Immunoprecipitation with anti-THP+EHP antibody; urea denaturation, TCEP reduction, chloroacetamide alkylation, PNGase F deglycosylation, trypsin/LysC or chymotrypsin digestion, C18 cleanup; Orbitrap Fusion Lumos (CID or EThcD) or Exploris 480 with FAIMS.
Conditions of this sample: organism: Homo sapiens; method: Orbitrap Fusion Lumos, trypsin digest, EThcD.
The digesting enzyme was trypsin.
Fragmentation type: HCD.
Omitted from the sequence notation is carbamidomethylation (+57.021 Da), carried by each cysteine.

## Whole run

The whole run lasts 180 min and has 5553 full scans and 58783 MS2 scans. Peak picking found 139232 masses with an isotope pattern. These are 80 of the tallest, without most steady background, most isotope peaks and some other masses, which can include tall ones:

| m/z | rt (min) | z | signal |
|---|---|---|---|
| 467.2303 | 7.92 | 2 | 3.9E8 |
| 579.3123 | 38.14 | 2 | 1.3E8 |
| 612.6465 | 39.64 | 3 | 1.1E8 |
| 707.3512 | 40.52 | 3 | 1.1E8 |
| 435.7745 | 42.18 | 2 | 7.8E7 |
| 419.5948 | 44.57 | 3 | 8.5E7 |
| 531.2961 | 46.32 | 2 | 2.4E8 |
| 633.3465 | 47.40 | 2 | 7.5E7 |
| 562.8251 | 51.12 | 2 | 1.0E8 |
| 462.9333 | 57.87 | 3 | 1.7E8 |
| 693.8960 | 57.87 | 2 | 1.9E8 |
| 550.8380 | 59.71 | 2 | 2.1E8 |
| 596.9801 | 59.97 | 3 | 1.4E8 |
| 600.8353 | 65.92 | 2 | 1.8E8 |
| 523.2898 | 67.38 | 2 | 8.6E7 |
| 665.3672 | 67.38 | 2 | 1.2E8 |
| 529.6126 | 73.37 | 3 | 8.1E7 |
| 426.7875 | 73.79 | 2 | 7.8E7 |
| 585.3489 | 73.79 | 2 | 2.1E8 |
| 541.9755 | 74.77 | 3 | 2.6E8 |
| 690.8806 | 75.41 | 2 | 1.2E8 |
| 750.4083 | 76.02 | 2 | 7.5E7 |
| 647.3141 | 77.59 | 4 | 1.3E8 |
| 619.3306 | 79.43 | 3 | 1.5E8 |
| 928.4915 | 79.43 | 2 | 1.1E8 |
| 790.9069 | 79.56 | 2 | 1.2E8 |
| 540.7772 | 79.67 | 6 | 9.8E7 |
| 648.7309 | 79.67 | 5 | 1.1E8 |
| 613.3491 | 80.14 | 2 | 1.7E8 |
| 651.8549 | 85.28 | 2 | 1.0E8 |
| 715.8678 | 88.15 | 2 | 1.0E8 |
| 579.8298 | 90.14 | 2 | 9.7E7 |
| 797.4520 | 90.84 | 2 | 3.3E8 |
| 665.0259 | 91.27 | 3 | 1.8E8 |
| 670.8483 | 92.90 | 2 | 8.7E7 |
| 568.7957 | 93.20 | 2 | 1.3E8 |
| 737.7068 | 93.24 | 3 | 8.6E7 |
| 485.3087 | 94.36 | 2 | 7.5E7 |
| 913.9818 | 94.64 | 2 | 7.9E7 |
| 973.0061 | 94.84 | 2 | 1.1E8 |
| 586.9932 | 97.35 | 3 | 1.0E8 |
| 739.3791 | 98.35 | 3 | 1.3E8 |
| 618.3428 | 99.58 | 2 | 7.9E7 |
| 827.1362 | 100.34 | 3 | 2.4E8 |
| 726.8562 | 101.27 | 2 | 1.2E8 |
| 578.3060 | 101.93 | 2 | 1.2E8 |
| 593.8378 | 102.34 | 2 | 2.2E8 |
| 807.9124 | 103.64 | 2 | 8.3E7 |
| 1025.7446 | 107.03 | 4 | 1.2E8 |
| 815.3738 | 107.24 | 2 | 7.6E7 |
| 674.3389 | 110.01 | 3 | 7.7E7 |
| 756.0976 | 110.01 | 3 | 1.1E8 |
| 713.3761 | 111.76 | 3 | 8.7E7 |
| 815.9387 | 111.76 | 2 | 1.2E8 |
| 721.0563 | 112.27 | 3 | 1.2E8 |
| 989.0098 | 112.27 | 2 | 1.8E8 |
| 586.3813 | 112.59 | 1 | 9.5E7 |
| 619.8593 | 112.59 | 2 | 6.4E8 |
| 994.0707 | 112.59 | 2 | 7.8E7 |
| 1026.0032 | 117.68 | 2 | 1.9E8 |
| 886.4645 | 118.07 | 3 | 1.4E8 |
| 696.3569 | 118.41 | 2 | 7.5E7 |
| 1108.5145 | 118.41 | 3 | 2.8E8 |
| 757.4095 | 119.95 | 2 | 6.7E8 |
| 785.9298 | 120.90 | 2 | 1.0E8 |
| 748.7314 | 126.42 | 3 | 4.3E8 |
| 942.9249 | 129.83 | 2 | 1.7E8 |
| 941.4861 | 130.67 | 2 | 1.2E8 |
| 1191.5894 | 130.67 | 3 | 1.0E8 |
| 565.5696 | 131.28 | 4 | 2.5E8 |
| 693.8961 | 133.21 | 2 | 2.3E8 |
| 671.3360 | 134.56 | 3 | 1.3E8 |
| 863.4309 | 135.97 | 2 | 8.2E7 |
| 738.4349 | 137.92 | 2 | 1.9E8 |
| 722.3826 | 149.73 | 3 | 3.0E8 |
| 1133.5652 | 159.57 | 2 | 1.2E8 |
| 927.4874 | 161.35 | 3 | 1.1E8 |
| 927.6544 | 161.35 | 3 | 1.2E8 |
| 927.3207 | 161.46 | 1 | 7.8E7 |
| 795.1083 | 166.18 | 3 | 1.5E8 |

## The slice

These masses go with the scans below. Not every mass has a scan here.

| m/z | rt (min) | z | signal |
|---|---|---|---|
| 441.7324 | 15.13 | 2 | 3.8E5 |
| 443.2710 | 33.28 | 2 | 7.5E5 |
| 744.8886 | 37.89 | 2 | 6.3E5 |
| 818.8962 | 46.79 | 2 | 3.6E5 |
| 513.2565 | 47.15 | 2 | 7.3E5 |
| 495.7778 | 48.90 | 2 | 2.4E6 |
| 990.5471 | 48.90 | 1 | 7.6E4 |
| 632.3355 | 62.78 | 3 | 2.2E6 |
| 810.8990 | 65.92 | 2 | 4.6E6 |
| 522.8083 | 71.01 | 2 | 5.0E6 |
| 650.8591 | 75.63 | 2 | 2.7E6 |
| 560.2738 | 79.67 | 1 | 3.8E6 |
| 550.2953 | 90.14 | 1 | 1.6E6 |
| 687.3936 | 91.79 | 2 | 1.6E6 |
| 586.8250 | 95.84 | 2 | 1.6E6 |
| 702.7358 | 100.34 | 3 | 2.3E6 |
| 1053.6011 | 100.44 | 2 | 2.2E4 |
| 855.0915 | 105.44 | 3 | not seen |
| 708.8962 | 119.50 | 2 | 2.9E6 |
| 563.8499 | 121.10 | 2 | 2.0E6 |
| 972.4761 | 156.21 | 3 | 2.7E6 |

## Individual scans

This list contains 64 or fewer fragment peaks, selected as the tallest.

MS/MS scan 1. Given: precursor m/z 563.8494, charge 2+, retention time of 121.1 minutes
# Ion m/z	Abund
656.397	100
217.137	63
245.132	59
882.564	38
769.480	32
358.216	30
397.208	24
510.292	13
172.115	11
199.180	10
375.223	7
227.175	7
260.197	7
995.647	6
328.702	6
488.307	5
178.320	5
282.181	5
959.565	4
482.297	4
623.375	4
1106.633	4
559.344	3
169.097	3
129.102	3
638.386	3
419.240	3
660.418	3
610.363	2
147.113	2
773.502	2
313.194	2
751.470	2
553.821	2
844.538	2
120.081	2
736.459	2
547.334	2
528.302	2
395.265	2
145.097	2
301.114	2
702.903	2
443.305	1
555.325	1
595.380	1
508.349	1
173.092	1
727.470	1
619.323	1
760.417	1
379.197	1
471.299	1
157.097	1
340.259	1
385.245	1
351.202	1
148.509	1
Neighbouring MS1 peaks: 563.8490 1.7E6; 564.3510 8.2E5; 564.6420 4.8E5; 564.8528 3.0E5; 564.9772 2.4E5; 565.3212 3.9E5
Sequence: MLIIPAIDLK 0.99
Peaks accounted for: 129.102 is y1-H2O; 147.113 is y1; 169.097 is internal-PA; 199.180 is internal-LI-CO; 217.137 is a2; 227.175 is internal-LI; 245.132 is b2; 260.197 is y2; 282.181 is internal-IPA; 328.702 is y6++; 340.259 is internal-LII; 358.216 is b3; 375.223 is y3; 385.245 is y7++; 395.265 is internal-IIPA; 397.208 is internal-PAID; 443.305 is a4; 471.299 is b4; 488.307 is y4; 510.292 is internal-PAIDL; 559.344 is y5; 638.386 is y6-H2O; 656.397 is y6; 751.470 is y7-H2O; 769.480 is y7; 882.564 is y8; 995.647 is y9

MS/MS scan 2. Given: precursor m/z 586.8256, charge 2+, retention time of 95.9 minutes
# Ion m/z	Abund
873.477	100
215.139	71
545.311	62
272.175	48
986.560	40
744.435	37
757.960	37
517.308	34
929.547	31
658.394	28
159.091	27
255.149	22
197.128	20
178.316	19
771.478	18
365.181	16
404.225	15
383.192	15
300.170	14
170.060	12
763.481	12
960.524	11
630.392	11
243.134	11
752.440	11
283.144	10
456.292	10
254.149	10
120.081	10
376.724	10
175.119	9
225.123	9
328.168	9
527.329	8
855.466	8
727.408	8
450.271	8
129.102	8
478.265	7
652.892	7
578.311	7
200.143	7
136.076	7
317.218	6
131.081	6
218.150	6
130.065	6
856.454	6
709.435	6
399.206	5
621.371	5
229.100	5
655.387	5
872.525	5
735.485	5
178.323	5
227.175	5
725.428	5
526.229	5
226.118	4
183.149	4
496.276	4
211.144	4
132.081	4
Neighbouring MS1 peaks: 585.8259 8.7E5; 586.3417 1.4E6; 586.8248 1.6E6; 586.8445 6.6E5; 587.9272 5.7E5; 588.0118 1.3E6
Sequence: WLENILTQR 0.99
Peaks accounted for: 159.091 is imm. W; 175.119 is y1; 272.175 is a2; 300.170 is b2; 404.225 is y3; 517.308 is y4; 526.229 is b4-NH3; 578.311 is precursor-NH3++; 630.392 is y5; 727.408 is y6-NH3; 744.435 is y6; 855.466 is y7-H2O; 856.454 is y7-NH3; 873.477 is y7; 986.560 is y8
Another precursor seems to contribute: EIGTLLPMVAK/2 at m/z 586.34, with 218.150 is y2; 243.134 is b2; 317.218 is y3; 545.311 is y5; 658.394 is y6; 771.478 is y7; 872.525 is y8; 929.547 is y9

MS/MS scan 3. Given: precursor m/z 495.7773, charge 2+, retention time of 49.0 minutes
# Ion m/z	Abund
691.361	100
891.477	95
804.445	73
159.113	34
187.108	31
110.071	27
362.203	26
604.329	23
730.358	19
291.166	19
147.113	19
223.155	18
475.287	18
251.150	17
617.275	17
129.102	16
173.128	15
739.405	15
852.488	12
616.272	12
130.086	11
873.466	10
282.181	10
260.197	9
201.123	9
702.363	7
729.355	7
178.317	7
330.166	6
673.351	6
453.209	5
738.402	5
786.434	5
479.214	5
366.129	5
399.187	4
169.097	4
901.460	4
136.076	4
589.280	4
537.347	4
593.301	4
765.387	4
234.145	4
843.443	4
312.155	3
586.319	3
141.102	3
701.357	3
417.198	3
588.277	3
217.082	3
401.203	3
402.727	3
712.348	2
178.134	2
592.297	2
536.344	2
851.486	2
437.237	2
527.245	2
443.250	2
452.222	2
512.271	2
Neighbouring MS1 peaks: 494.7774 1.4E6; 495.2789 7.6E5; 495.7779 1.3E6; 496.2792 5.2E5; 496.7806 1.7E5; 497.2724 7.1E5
Sequence: VSLSEIAGSK 0.99
Peaks accounted for: 129.102 is y1-H2O; 130.086 is y1-NH3; 147.113 is y1; 159.113 is a2; 169.097 is b2-H2O; 173.128 is internal-SL-CO; 187.108 is b2; 201.123 is internal-SL; 217.082 is internal-SE; 234.145 is y2; 282.181 is b3-H2O; 291.166 is y3; 312.155 is internal-LSE-H2O; 330.166 is internal-LSE; 362.203 is y4; 401.203 is internal-SEIA; 402.727 is y8++; 417.198 is internal-SLSE; 437.237 is y9-H2O++; 443.250 is internal-LSEI; 475.287 is y5; 586.319 is y6-H2O; 604.329 is y6; 673.351 is y7-H2O; 691.361 is y7; 739.405 is b8-H2O; 786.434 is y8-H2O; 804.445 is y8; 873.466 is y9-H2O; 891.477 is y9
Another precursor seems to contribute: HLSDYLLK/2 at m/z 494.78, with 251.150 is b2; 260.197 is y2; 453.209 is b4; 536.344 is y4; 616.272 is b5; 729.355 is b6; 738.402 is y6; 851.486 is y7

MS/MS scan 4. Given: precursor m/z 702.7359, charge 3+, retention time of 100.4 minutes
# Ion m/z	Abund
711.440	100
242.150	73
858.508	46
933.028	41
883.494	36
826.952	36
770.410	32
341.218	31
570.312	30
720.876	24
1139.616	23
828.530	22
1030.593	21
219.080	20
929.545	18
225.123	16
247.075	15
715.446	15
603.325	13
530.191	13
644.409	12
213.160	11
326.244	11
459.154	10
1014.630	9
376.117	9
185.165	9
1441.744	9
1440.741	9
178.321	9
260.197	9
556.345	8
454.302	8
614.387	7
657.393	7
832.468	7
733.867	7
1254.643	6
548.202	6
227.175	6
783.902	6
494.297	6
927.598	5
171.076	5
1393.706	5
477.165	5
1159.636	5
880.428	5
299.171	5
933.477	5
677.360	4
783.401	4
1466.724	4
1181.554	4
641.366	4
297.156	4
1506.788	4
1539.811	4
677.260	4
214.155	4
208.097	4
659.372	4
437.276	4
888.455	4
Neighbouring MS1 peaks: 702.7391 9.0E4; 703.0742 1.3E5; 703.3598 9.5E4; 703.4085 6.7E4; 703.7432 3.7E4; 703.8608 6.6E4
Sequence: LQVILVSVDPNRDTPAQLK 0.99
Peaks accounted for: 185.165 is internal-VI-CO; 213.160 is internal-VI; 214.155 is a2; 225.123 is b2-NH3; 227.175 is internal-IL; 242.150 is b2; 260.197 is y2; 297.156 is internal-PAQ; 326.244 is internal-VIL; 341.218 is b3; 437.276 is b4-NH3; 454.302 is b4; 556.345 is y5; 570.312 is y10++; 657.393 is y6; 677.360 is y12++; 720.876 is y13++; 770.410 is y14++; 826.952 is y15++; 883.494 is y16++; 933.028 is y17++; 1139.616 is y10; 1254.643 is y11; 1440.741 is y13; 1441.744 is y13 isotope; 1539.811 is y14
Another precursor seems to contribute: DMETAFPPSLVAK/2 at m/z 703.36, with 247.075 is b2; 376.117 is b3; 477.165 is b4; 548.202 is b5; 614.387 is y6; 711.440 is y7; 858.508 is y8; 929.545 is y9; 1030.593 is y10; 1159.636 is y11

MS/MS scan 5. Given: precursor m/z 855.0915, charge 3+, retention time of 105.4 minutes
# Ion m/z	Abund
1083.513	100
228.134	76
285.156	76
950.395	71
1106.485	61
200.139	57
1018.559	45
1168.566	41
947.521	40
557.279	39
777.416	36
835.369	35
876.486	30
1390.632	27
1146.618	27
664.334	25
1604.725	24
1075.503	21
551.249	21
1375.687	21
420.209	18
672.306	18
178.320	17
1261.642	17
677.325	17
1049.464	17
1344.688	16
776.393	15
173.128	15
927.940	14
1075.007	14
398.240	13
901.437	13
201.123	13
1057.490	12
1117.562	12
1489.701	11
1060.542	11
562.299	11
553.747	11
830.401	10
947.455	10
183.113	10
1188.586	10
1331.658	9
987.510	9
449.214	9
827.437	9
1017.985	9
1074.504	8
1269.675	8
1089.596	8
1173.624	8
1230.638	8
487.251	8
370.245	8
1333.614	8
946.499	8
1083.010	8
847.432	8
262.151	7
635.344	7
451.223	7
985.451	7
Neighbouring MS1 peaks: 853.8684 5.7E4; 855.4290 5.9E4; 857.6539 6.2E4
Sequence: NLGLPVDHIDVGGGLGVDYDGTHSR 0.99
Peaks accounted for: 200.139 is a2; 228.134 is b2; 262.151 is y2; 285.156 is b3; 370.245 is a4; 398.240 is b4; 449.214 is internal-PVDH; 553.747 is y10++; 557.279 is y5; 562.299 is internal-PVDHI; 664.334 is b14-NH3++; 672.306 is y6; 677.325 is internal-PVDHID; 835.369 is y7; 927.940 is y18++; 950.395 is y8; 985.451 is y19++; 1049.464 is y9; 1075.007 is y21-NH3++; 1075.503 is y21-NH3++ isotope; 1083.513 is y21++; 1106.485 is y10; 1168.566 is y23++; 1173.624 is b11; 1230.638 is b12; 1333.614 is y13; 1344.688 is b14; 1390.632 is y14; 1489.701 is y15; 1604.725 is y16

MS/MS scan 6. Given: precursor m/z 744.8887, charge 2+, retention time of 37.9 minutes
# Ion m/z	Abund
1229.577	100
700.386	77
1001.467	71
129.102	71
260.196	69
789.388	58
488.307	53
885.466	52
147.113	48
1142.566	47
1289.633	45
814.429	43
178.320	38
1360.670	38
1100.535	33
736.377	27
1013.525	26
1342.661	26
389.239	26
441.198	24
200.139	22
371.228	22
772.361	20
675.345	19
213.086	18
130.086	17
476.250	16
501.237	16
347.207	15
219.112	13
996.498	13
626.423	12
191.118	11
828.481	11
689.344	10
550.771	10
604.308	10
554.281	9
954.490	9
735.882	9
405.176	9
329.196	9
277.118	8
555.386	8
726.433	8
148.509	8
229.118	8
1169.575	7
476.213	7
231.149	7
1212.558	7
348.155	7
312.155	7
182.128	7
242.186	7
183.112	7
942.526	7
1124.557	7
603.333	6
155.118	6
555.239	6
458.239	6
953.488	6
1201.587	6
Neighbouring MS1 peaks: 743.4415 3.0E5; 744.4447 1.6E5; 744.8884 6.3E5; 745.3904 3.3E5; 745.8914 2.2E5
Sequence: KAFEQANPDVEIK 0.99
Peaks accounted for: 129.102 is y1-H2O; 130.086 is y1-NH3; 147.113 is y1; 182.128 is b2-H2O; 183.112 is b2-NH3; 191.118 is internal-AF-CO; 200.139 is b2; 213.086 is internal-PD; 219.112 is internal-AF; 229.118 is internal-VE; 242.186 is y2-H2O; 260.196 is y2; 277.118 is internal-FE; 312.155 is internal-PDV; 329.196 is b3-H2O; 347.207 is b3; 348.155 is internal-AFE; 371.228 is y3-H2O; 389.239 is y3; 405.176 is internal-FEQ; 441.198 is internal-PDVE; 458.239 is b4-H2O; 476.213 is internal-AFEQ; 476.250 is b4; 488.307 is y4; 501.237 is b9++; 550.771 is b10++; 554.281 is internal-PDVEI; 603.333 is y5; 604.308 is b5; 675.345 is b6; 700.386 is y6; 735.882 is precursor-H2O++; 736.377 is precursor-NH3++; 772.361 is b7-NH3; 789.388 is b7; 814.429 is y7; 885.466 is y8; 996.498 is y9-NH3; 1001.467 is b9; 1013.525 is y9; 1100.535 is b10; 1124.557 is y10-H2O; 1142.566 is y10; 1201.587 is a11; 1212.558 is b11-NH3; 1229.577 is b11; 1289.633 is y11; 1342.661 is b12; 1360.670 is y12

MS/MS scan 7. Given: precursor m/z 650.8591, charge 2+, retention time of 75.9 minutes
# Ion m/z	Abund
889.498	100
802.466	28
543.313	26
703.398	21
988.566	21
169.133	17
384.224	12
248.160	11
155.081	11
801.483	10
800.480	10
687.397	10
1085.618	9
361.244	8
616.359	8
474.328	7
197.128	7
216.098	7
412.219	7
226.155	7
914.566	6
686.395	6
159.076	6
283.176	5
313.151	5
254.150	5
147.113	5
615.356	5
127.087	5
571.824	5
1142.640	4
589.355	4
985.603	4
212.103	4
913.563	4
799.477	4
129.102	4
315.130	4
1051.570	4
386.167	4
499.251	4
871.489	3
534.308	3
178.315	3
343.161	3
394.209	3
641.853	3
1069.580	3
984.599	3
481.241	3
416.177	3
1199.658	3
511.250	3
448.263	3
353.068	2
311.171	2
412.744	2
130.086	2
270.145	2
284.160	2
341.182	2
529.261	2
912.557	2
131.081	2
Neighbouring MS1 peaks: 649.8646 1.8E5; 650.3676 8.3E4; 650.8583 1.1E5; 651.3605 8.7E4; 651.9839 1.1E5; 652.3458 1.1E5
Sequence: TGGPVSVNDLLTK 0.99
Peaks accounted for: 127.087 is internal-GP-CO; 129.102 is y1-H2O; 130.086 is y1-NH3; 131.081 is a2; 147.113 is y1; 155.081 is internal-GP; 159.076 is b2; 169.133 is internal-PV-CO; 197.128 is internal-PV; 212.103 is internal-GGP; 216.098 is b3; 248.160 is y2; 254.150 is internal-GPV; 284.160 is internal-PVS; 311.171 is internal-GGPV; 313.151 is b4; 341.182 is internal-GPVS; 343.161 is internal-NDL; 361.244 is y3; 384.224 is a5; 394.209 is b5-H2O; 412.219 is b5; 416.177 is internal-SVND; 474.328 is y4; 481.241 is b6-H2O; 499.251 is b6; 534.308 is y10-H2O++; 543.313 is y10++; 571.824 is y11++; 589.355 is y5; 641.853 is precursor-H2O++; 703.398 is y6; 802.466 is y7; 871.489 is y8-H2O; 889.498 is y8; 988.566 is y9; 1085.618 is y10; 1142.640 is y11; 1199.658 is y12
Another precursor seems to contribute: ADQALLAGLAAQR/2 at m/z 649.37, with 315.130 is b3; 386.167 is b4; 615.356 is y6; 686.395 is y7; 799.477 is y8; 912.557 is y9

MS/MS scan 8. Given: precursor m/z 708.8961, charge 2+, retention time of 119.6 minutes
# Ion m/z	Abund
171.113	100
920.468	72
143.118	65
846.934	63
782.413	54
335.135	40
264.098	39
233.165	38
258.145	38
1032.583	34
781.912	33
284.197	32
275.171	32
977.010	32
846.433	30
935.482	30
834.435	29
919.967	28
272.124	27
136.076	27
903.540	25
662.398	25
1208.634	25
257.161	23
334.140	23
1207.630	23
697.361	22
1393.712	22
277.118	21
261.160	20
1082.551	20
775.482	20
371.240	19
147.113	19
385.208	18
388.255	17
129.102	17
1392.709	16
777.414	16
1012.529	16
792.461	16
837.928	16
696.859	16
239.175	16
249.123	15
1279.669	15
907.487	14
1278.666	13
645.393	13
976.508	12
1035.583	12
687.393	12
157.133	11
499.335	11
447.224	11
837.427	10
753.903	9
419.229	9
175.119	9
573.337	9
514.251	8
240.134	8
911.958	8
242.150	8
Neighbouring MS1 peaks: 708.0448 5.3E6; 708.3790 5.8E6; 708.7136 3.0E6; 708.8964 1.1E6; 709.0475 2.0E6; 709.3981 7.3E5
Sequence: (+43.01)-DLLEQLYKPVR 0.50; something unlisted 0.50
Peaks accounted for: 136.076 is imm. Y; 175.119 is y1; 257.161 is y2-NH3; 272.124 is b2; 371.240 is y3; 385.208 is b3; 499.335 is y4; 514.251 is b4; 573.337 is y9++; 662.398 is y5; 775.482 is y6; 903.540 is y7; 1032.583 is y8

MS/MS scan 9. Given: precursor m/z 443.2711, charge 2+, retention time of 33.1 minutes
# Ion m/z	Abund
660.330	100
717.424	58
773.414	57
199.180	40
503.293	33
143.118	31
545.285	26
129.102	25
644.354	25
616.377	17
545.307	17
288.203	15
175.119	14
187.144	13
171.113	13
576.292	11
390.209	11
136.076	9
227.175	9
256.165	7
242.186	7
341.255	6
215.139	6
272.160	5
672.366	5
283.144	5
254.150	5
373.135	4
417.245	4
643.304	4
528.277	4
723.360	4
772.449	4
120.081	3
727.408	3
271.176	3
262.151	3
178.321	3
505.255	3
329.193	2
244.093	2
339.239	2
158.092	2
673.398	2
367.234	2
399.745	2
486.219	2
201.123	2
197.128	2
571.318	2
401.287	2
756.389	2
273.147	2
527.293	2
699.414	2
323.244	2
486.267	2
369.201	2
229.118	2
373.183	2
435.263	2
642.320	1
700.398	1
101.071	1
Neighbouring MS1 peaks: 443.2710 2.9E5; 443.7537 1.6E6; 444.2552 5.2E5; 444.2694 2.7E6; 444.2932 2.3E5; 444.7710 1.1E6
Sequence: IKVPCLR 0.98
Peaks accounted for: 158.092 is y1-NH3; 175.119 is y1; 242.186 is b2; 271.176 is y2-NH3; 273.147 is y4++; 288.203 is y2; 323.244 is b3-H2O; 341.255 is b3; 545.285 is y4; 644.354 is y5; 772.449 is y6

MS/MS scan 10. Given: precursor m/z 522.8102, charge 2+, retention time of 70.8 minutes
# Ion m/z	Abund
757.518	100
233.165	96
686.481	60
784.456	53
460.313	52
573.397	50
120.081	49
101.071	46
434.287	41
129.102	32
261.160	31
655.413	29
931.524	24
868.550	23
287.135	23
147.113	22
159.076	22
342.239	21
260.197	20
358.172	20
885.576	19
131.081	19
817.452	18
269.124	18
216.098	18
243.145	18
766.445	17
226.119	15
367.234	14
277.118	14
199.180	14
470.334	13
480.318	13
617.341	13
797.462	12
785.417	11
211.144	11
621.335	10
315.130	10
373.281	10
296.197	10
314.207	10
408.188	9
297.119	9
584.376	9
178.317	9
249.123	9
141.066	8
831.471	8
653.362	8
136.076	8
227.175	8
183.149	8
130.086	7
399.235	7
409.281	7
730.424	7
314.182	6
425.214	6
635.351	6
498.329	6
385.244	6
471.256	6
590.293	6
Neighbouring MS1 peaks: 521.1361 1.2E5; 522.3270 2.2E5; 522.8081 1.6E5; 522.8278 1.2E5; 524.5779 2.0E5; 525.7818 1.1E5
Sequence: IFEANKPLL 0.99
Peaks accounted for: 120.081 is imm. F; 227.175 is y2-H2O; 233.165 is a2; 261.160 is b2; 297.119 is internal-EAN-H2O; 314.182 is internal-ANK; 315.130 is internal-EAN; 342.239 is y3; 470.334 is y4; 584.376 is y5; 655.413 is y6; 766.445 is y7-H2O; 784.456 is y7; 931.524 is y8

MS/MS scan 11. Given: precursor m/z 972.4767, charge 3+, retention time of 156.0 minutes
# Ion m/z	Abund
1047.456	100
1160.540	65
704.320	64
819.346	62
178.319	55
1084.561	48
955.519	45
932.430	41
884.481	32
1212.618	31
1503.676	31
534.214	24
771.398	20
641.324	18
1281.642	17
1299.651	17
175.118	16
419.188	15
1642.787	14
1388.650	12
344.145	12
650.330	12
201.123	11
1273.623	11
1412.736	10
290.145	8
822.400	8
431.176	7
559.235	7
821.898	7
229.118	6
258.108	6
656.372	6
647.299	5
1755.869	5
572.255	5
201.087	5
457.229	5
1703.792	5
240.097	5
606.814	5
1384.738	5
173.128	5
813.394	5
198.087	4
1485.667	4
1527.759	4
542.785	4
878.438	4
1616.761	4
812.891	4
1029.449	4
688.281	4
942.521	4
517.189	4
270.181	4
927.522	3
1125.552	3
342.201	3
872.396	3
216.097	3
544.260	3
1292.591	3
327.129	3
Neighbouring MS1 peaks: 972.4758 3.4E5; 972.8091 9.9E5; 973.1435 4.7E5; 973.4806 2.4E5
Sequence: GVITREDLAEQSIDDLLDIDGIDEDR 0.99
Peaks accounted for: 173.128 is internal-SI-CO; 175.118 is y1; 198.087 is internal-QS-H2O; 201.087 is internal-AE; 201.123 is internal-SI; 216.097 is internal-QS; 229.118 is internal-DL; 240.097 is internal-EQ-H2O; 258.108 is internal-EQ; 270.181 is b3; 290.145 is y2; 342.201 is internal-DLL; 344.145 is internal-IDD; 419.188 is y3; 431.176 is internal-SIDD; 457.229 is internal-IDDL; 517.189 is y4-NH3; 534.214 is y4; 542.785 is b10++; 572.255 is y10-NH3++; 606.814 is b11++; 641.324 is b12-H2O++; 647.299 is y5; 650.330 is b12++; 656.372 is b6; 704.320 is y6; 771.398 is b7; 812.891 is b15-H2O++; 813.394 is b15-H2O++ isotope; 819.346 is y7; 821.898 is b15++; 822.400 is b15++ isotope; 878.438 is b16++; 884.481 is b8; 927.522 is a9; 932.430 is y8; 955.519 is b9; 1029.449 is y9-H2O; 1047.456 is y9; 1084.561 is b10; 1160.540 is y10; 1212.618 is b11; 1273.623 is y11; 1281.642 is b12-H2O; 1299.651 is b12; 1384.738 is a13; 1388.650 is y12; 1412.736 is b13; 1485.667 is y13-H2O; 1503.676 is y13; 1527.759 is b14; 1616.761 is y14; 1642.787 is b15; 1703.792 is y15; 1755.869 is b16

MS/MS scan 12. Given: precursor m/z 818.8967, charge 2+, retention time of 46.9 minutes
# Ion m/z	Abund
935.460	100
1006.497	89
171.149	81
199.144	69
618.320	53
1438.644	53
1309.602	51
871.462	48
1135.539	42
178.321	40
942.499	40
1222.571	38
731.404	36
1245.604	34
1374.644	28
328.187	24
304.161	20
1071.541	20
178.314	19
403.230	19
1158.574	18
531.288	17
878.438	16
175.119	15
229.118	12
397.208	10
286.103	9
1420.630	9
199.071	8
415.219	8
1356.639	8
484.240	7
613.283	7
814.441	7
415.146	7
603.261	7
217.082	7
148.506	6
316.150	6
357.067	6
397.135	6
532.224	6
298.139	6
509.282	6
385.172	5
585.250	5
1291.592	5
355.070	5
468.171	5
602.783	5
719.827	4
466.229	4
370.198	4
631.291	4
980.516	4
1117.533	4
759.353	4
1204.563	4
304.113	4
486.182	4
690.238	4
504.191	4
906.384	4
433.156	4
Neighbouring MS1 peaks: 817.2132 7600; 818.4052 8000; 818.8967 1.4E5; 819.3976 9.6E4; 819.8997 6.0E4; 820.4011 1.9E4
Sequence: VVESSEAGM(+15.99)LSQVER 0.99
Peaks accounted for: 171.149 is a2; 175.119 is y1; 199.071 is internal-ES-H2O; 199.144 is b2; 217.082 is internal-ES; 229.118 is internal-VE; 286.103 is internal-ESS-H2O; 298.139 is internal-VES-H2O; 304.113 is internal-ESS; 304.161 is y2; 316.150 is internal-VES; 328.187 is b3; 397.208 is b4-H2O; 403.230 is y3; 415.219 is b4; 433.156 is internal-ESSE; 484.240 is b5-H2O; 531.288 is y4; 602.783 is y11-H2O++; 613.283 is b6-H2O; 618.320 is y5; 631.291 is b6; 719.827 is y13++; 731.404 is y6; 759.353 is b8; 814.441 is y7-CH4SO; 871.462 is y8-CH4SO; 878.438 is y7; 906.384 is b9; 935.460 is y8; 942.499 is y9-CH4SO; 1006.497 is y9; 1071.541 is y10-CH4SO; 1117.533 is y10-H2O; 1135.539 is y10; 1158.574 is y11-CH4SO; 1204.563 is y11-H2O; 1222.571 is y11; 1245.604 is y12-CH4SO; 1291.592 is y12-H2O; 1309.602 is y12; 1374.644 is y13-CH4SO; 1420.630 is y13-H2O; 1438.644 is y13

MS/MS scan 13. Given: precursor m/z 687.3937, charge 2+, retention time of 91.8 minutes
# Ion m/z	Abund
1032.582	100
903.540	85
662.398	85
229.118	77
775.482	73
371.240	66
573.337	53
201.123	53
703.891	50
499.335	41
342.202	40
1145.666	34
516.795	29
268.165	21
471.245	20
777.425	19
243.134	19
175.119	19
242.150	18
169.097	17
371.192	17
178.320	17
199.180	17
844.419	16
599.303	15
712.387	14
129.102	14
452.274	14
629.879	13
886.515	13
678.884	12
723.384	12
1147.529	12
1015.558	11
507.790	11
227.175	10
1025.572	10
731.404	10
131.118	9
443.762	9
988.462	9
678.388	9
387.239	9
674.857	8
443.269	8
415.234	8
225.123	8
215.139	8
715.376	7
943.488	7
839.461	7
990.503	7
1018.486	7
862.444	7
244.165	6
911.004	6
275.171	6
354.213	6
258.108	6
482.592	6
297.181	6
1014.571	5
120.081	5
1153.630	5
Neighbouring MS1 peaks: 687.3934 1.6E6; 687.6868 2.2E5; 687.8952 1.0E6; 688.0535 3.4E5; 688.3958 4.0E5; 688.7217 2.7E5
Sequence: DLLEQLYKPVR 0.99
Peaks accounted for: 175.119 is y1; 199.180 is internal-LL-CO; 201.123 is a2; 215.139 is internal-LE-CO; 225.123 is internal-LE-H2O; 227.175 is internal-LL; 229.118 is b2; 242.150 is internal-QL; 243.134 is internal-LE; 258.108 is internal-EQ; 342.202 is b3; 354.213 is y3-NH3; 371.192 is internal-LEQ; 371.240 is y3; 443.762 is y7-NH3++; 452.274 is y7++; 471.245 is b4; 499.335 is y4; 507.790 is y8-H2O++; 516.795 is y8++; 573.337 is y9++; 599.303 is b5; 629.879 is y10++; 662.398 is y5; 678.388 is precursor-H2O++; 678.884 is precursor-NH3++; 712.387 is b6; 775.482 is y6; 886.515 is y7-NH3; 903.540 is y7; 1014.571 is y8-H2O; 1015.558 is y8-NH3; 1032.582 is y8; 1145.666 is y9

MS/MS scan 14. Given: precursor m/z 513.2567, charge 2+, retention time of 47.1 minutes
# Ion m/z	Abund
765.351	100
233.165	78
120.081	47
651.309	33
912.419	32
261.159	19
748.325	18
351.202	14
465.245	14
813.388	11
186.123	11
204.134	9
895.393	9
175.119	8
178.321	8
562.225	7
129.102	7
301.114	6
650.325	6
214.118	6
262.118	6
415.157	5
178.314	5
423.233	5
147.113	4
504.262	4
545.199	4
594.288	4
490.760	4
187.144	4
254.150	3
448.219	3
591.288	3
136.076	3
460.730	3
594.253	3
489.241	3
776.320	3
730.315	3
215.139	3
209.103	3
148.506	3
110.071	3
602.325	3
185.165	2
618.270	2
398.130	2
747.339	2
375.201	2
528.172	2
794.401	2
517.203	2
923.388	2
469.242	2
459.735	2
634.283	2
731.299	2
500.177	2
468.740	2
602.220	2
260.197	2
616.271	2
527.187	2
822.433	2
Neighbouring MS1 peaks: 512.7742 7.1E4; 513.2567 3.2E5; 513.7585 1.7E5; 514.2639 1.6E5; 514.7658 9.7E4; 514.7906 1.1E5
Sequence: LFNGENFGK 0.99
Peaks accounted for: 120.081 is imm. F; 129.102 is y1-H2O; 147.113 is y1; 186.123 is y2-H2O; 204.134 is y2; 233.165 is a2; 261.159 is b2; 262.118 is internal-FN; 301.114 is internal-NGE; 351.202 is y3; 375.201 is b3; 415.157 is internal-NGEN; 448.219 is y4-NH3; 465.245 is y4; 594.288 is y5; 634.283 is y6-NH3; 651.309 is y6; 747.339 is y7-H2O; 748.325 is y7-NH3; 765.351 is y7; 895.393 is y8-NH3; 912.419 is y8

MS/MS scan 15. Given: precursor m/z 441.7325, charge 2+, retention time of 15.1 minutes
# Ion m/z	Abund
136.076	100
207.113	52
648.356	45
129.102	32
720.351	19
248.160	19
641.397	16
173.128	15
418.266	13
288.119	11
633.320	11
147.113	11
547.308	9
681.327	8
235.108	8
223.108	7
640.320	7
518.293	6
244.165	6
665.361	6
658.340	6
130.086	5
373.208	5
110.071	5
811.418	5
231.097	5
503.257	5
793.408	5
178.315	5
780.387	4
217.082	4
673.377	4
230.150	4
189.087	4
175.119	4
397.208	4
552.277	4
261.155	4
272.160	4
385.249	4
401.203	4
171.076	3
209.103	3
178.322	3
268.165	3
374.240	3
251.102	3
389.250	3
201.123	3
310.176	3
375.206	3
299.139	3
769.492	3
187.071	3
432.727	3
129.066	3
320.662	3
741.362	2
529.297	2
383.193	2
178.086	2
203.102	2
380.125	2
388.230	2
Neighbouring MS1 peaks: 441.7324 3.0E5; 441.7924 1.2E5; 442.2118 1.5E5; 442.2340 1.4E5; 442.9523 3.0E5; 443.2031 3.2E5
Sequence: AYTEGITK 0.99
Peaks accounted for: 129.102 is y1-H2O; 130.086 is y1-NH3; 136.076 is imm. Y; 147.113 is y1; 187.071 is internal-EG; 201.123 is y4-NH3++; 203.102 is internal-TE-CO; 207.113 is a2; 230.150 is y2-H2O; 231.097 is internal-TE; 235.108 is b2; 248.160 is y2; 272.160 is internal-GIT; 288.119 is internal-TEG; 397.208 is y7-H2O++; 401.203 is internal-TEGI; 418.266 is y4; 432.727 is precursor-H2O++; 529.297 is y5-H2O; 547.308 is y5; 648.356 is y6; 793.408 is y7-H2O; 811.418 is y7
Another precursor seems to contribute: YSDEITR/2 at m/z 442.21, with 175.119 is y1; 251.102 is b2; 389.250 is y3; 518.293 is y4; 633.320 is y5; 720.351 is y6

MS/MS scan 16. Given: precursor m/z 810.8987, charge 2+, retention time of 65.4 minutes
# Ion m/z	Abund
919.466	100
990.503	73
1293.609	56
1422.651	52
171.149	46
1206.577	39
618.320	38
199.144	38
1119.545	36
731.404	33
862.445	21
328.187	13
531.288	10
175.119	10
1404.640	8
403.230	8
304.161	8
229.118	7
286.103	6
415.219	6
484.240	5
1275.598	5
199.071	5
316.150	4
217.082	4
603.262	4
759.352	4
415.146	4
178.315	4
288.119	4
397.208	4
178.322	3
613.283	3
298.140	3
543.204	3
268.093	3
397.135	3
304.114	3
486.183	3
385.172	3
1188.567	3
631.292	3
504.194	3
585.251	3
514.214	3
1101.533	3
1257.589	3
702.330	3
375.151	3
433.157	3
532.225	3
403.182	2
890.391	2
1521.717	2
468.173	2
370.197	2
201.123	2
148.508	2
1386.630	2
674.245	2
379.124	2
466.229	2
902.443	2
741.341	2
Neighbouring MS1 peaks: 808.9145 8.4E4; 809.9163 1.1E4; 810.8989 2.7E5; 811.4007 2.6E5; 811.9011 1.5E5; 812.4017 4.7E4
Compared with scan 12, this peptide measures about 16.00 Da lighter. The peaks in common include scan 12's b6, b8, y1, y2, y3, y4, y5 and y6. Shifted by that mass: scan 12's b9 to 890.391, y7 to 862.445, y8 to 919.466, y9 to 990.503, y10 to 1119.545.
Sequence: VVESSEAGMLSQVER 0.99
Peaks accounted for: 171.149 is a2; 175.119 is y1; 199.071 is internal-ES-H2O; 199.144 is b2; 201.123 is internal-LS; 217.082 is internal-ES; 229.118 is internal-VE; 286.103 is internal-ESS-H2O; 288.119 is internal-SEA; 298.140 is internal-VES-H2O; 304.114 is internal-ESS; 304.161 is y2; 316.150 is internal-VES; 328.187 is b3; 375.151 is internal-SSEA; 397.208 is b4-H2O; 403.182 is internal-VESS; 403.230 is y3; 415.219 is b4; 433.157 is internal-ESSE; 484.240 is b5-H2O; 531.288 is y4; 613.283 is b6-H2O; 618.320 is y5; 631.292 is b6; 702.330 is b7; 731.404 is y6; 741.341 is b8-H2O; 759.352 is b8; 862.445 is y7; 890.391 is b9; 902.443 is y8-NH3; 919.466 is y8; 990.503 is y9; 1101.533 is y10-H2O; 1119.545 is y10; 1188.567 is y11-H2O; 1206.577 is y11; 1275.598 is y12-H2O; 1293.609 is y12; 1404.640 is y13-H2O; 1422.651 is y13; 1521.717 is y14

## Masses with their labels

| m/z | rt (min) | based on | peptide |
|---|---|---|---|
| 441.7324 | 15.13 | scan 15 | AYTEGITK |
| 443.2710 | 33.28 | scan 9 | IKVPCLR |
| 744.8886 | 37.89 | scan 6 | KAFEQANPDVEIK |
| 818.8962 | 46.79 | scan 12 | VVESSEAGM(+15.99)LSQVER |
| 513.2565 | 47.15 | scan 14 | LFNGENFGK |
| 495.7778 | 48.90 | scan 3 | VSLSEIAGSK |
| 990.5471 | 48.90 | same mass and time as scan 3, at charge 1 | VSLSEIAGSK |
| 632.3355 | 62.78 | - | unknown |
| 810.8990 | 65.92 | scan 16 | VVESSEAGMLSQVER |
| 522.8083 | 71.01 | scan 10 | IFEANKPLL |
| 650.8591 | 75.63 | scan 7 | TGGPVSVNDLLTK |
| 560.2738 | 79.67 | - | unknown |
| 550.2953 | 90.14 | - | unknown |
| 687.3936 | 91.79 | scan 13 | DLLEQLYKPVR |
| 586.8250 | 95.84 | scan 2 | WLENILTQR |
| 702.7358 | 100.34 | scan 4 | LQVILVSVDPNRDTPAQLK |
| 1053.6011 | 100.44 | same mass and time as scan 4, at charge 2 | LQVILVSVDPNRDTPAQLK |
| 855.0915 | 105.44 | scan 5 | NLGLPVDHIDVGGGLGVDYDGTHSR |
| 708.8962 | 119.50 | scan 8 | (+43.01)-DLLEQLYKPVR (uncertain) |
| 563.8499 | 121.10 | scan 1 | MLIIPAIDLK |
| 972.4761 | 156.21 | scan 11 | GVITREDLAEQSIDDLLDIDGIDEDR |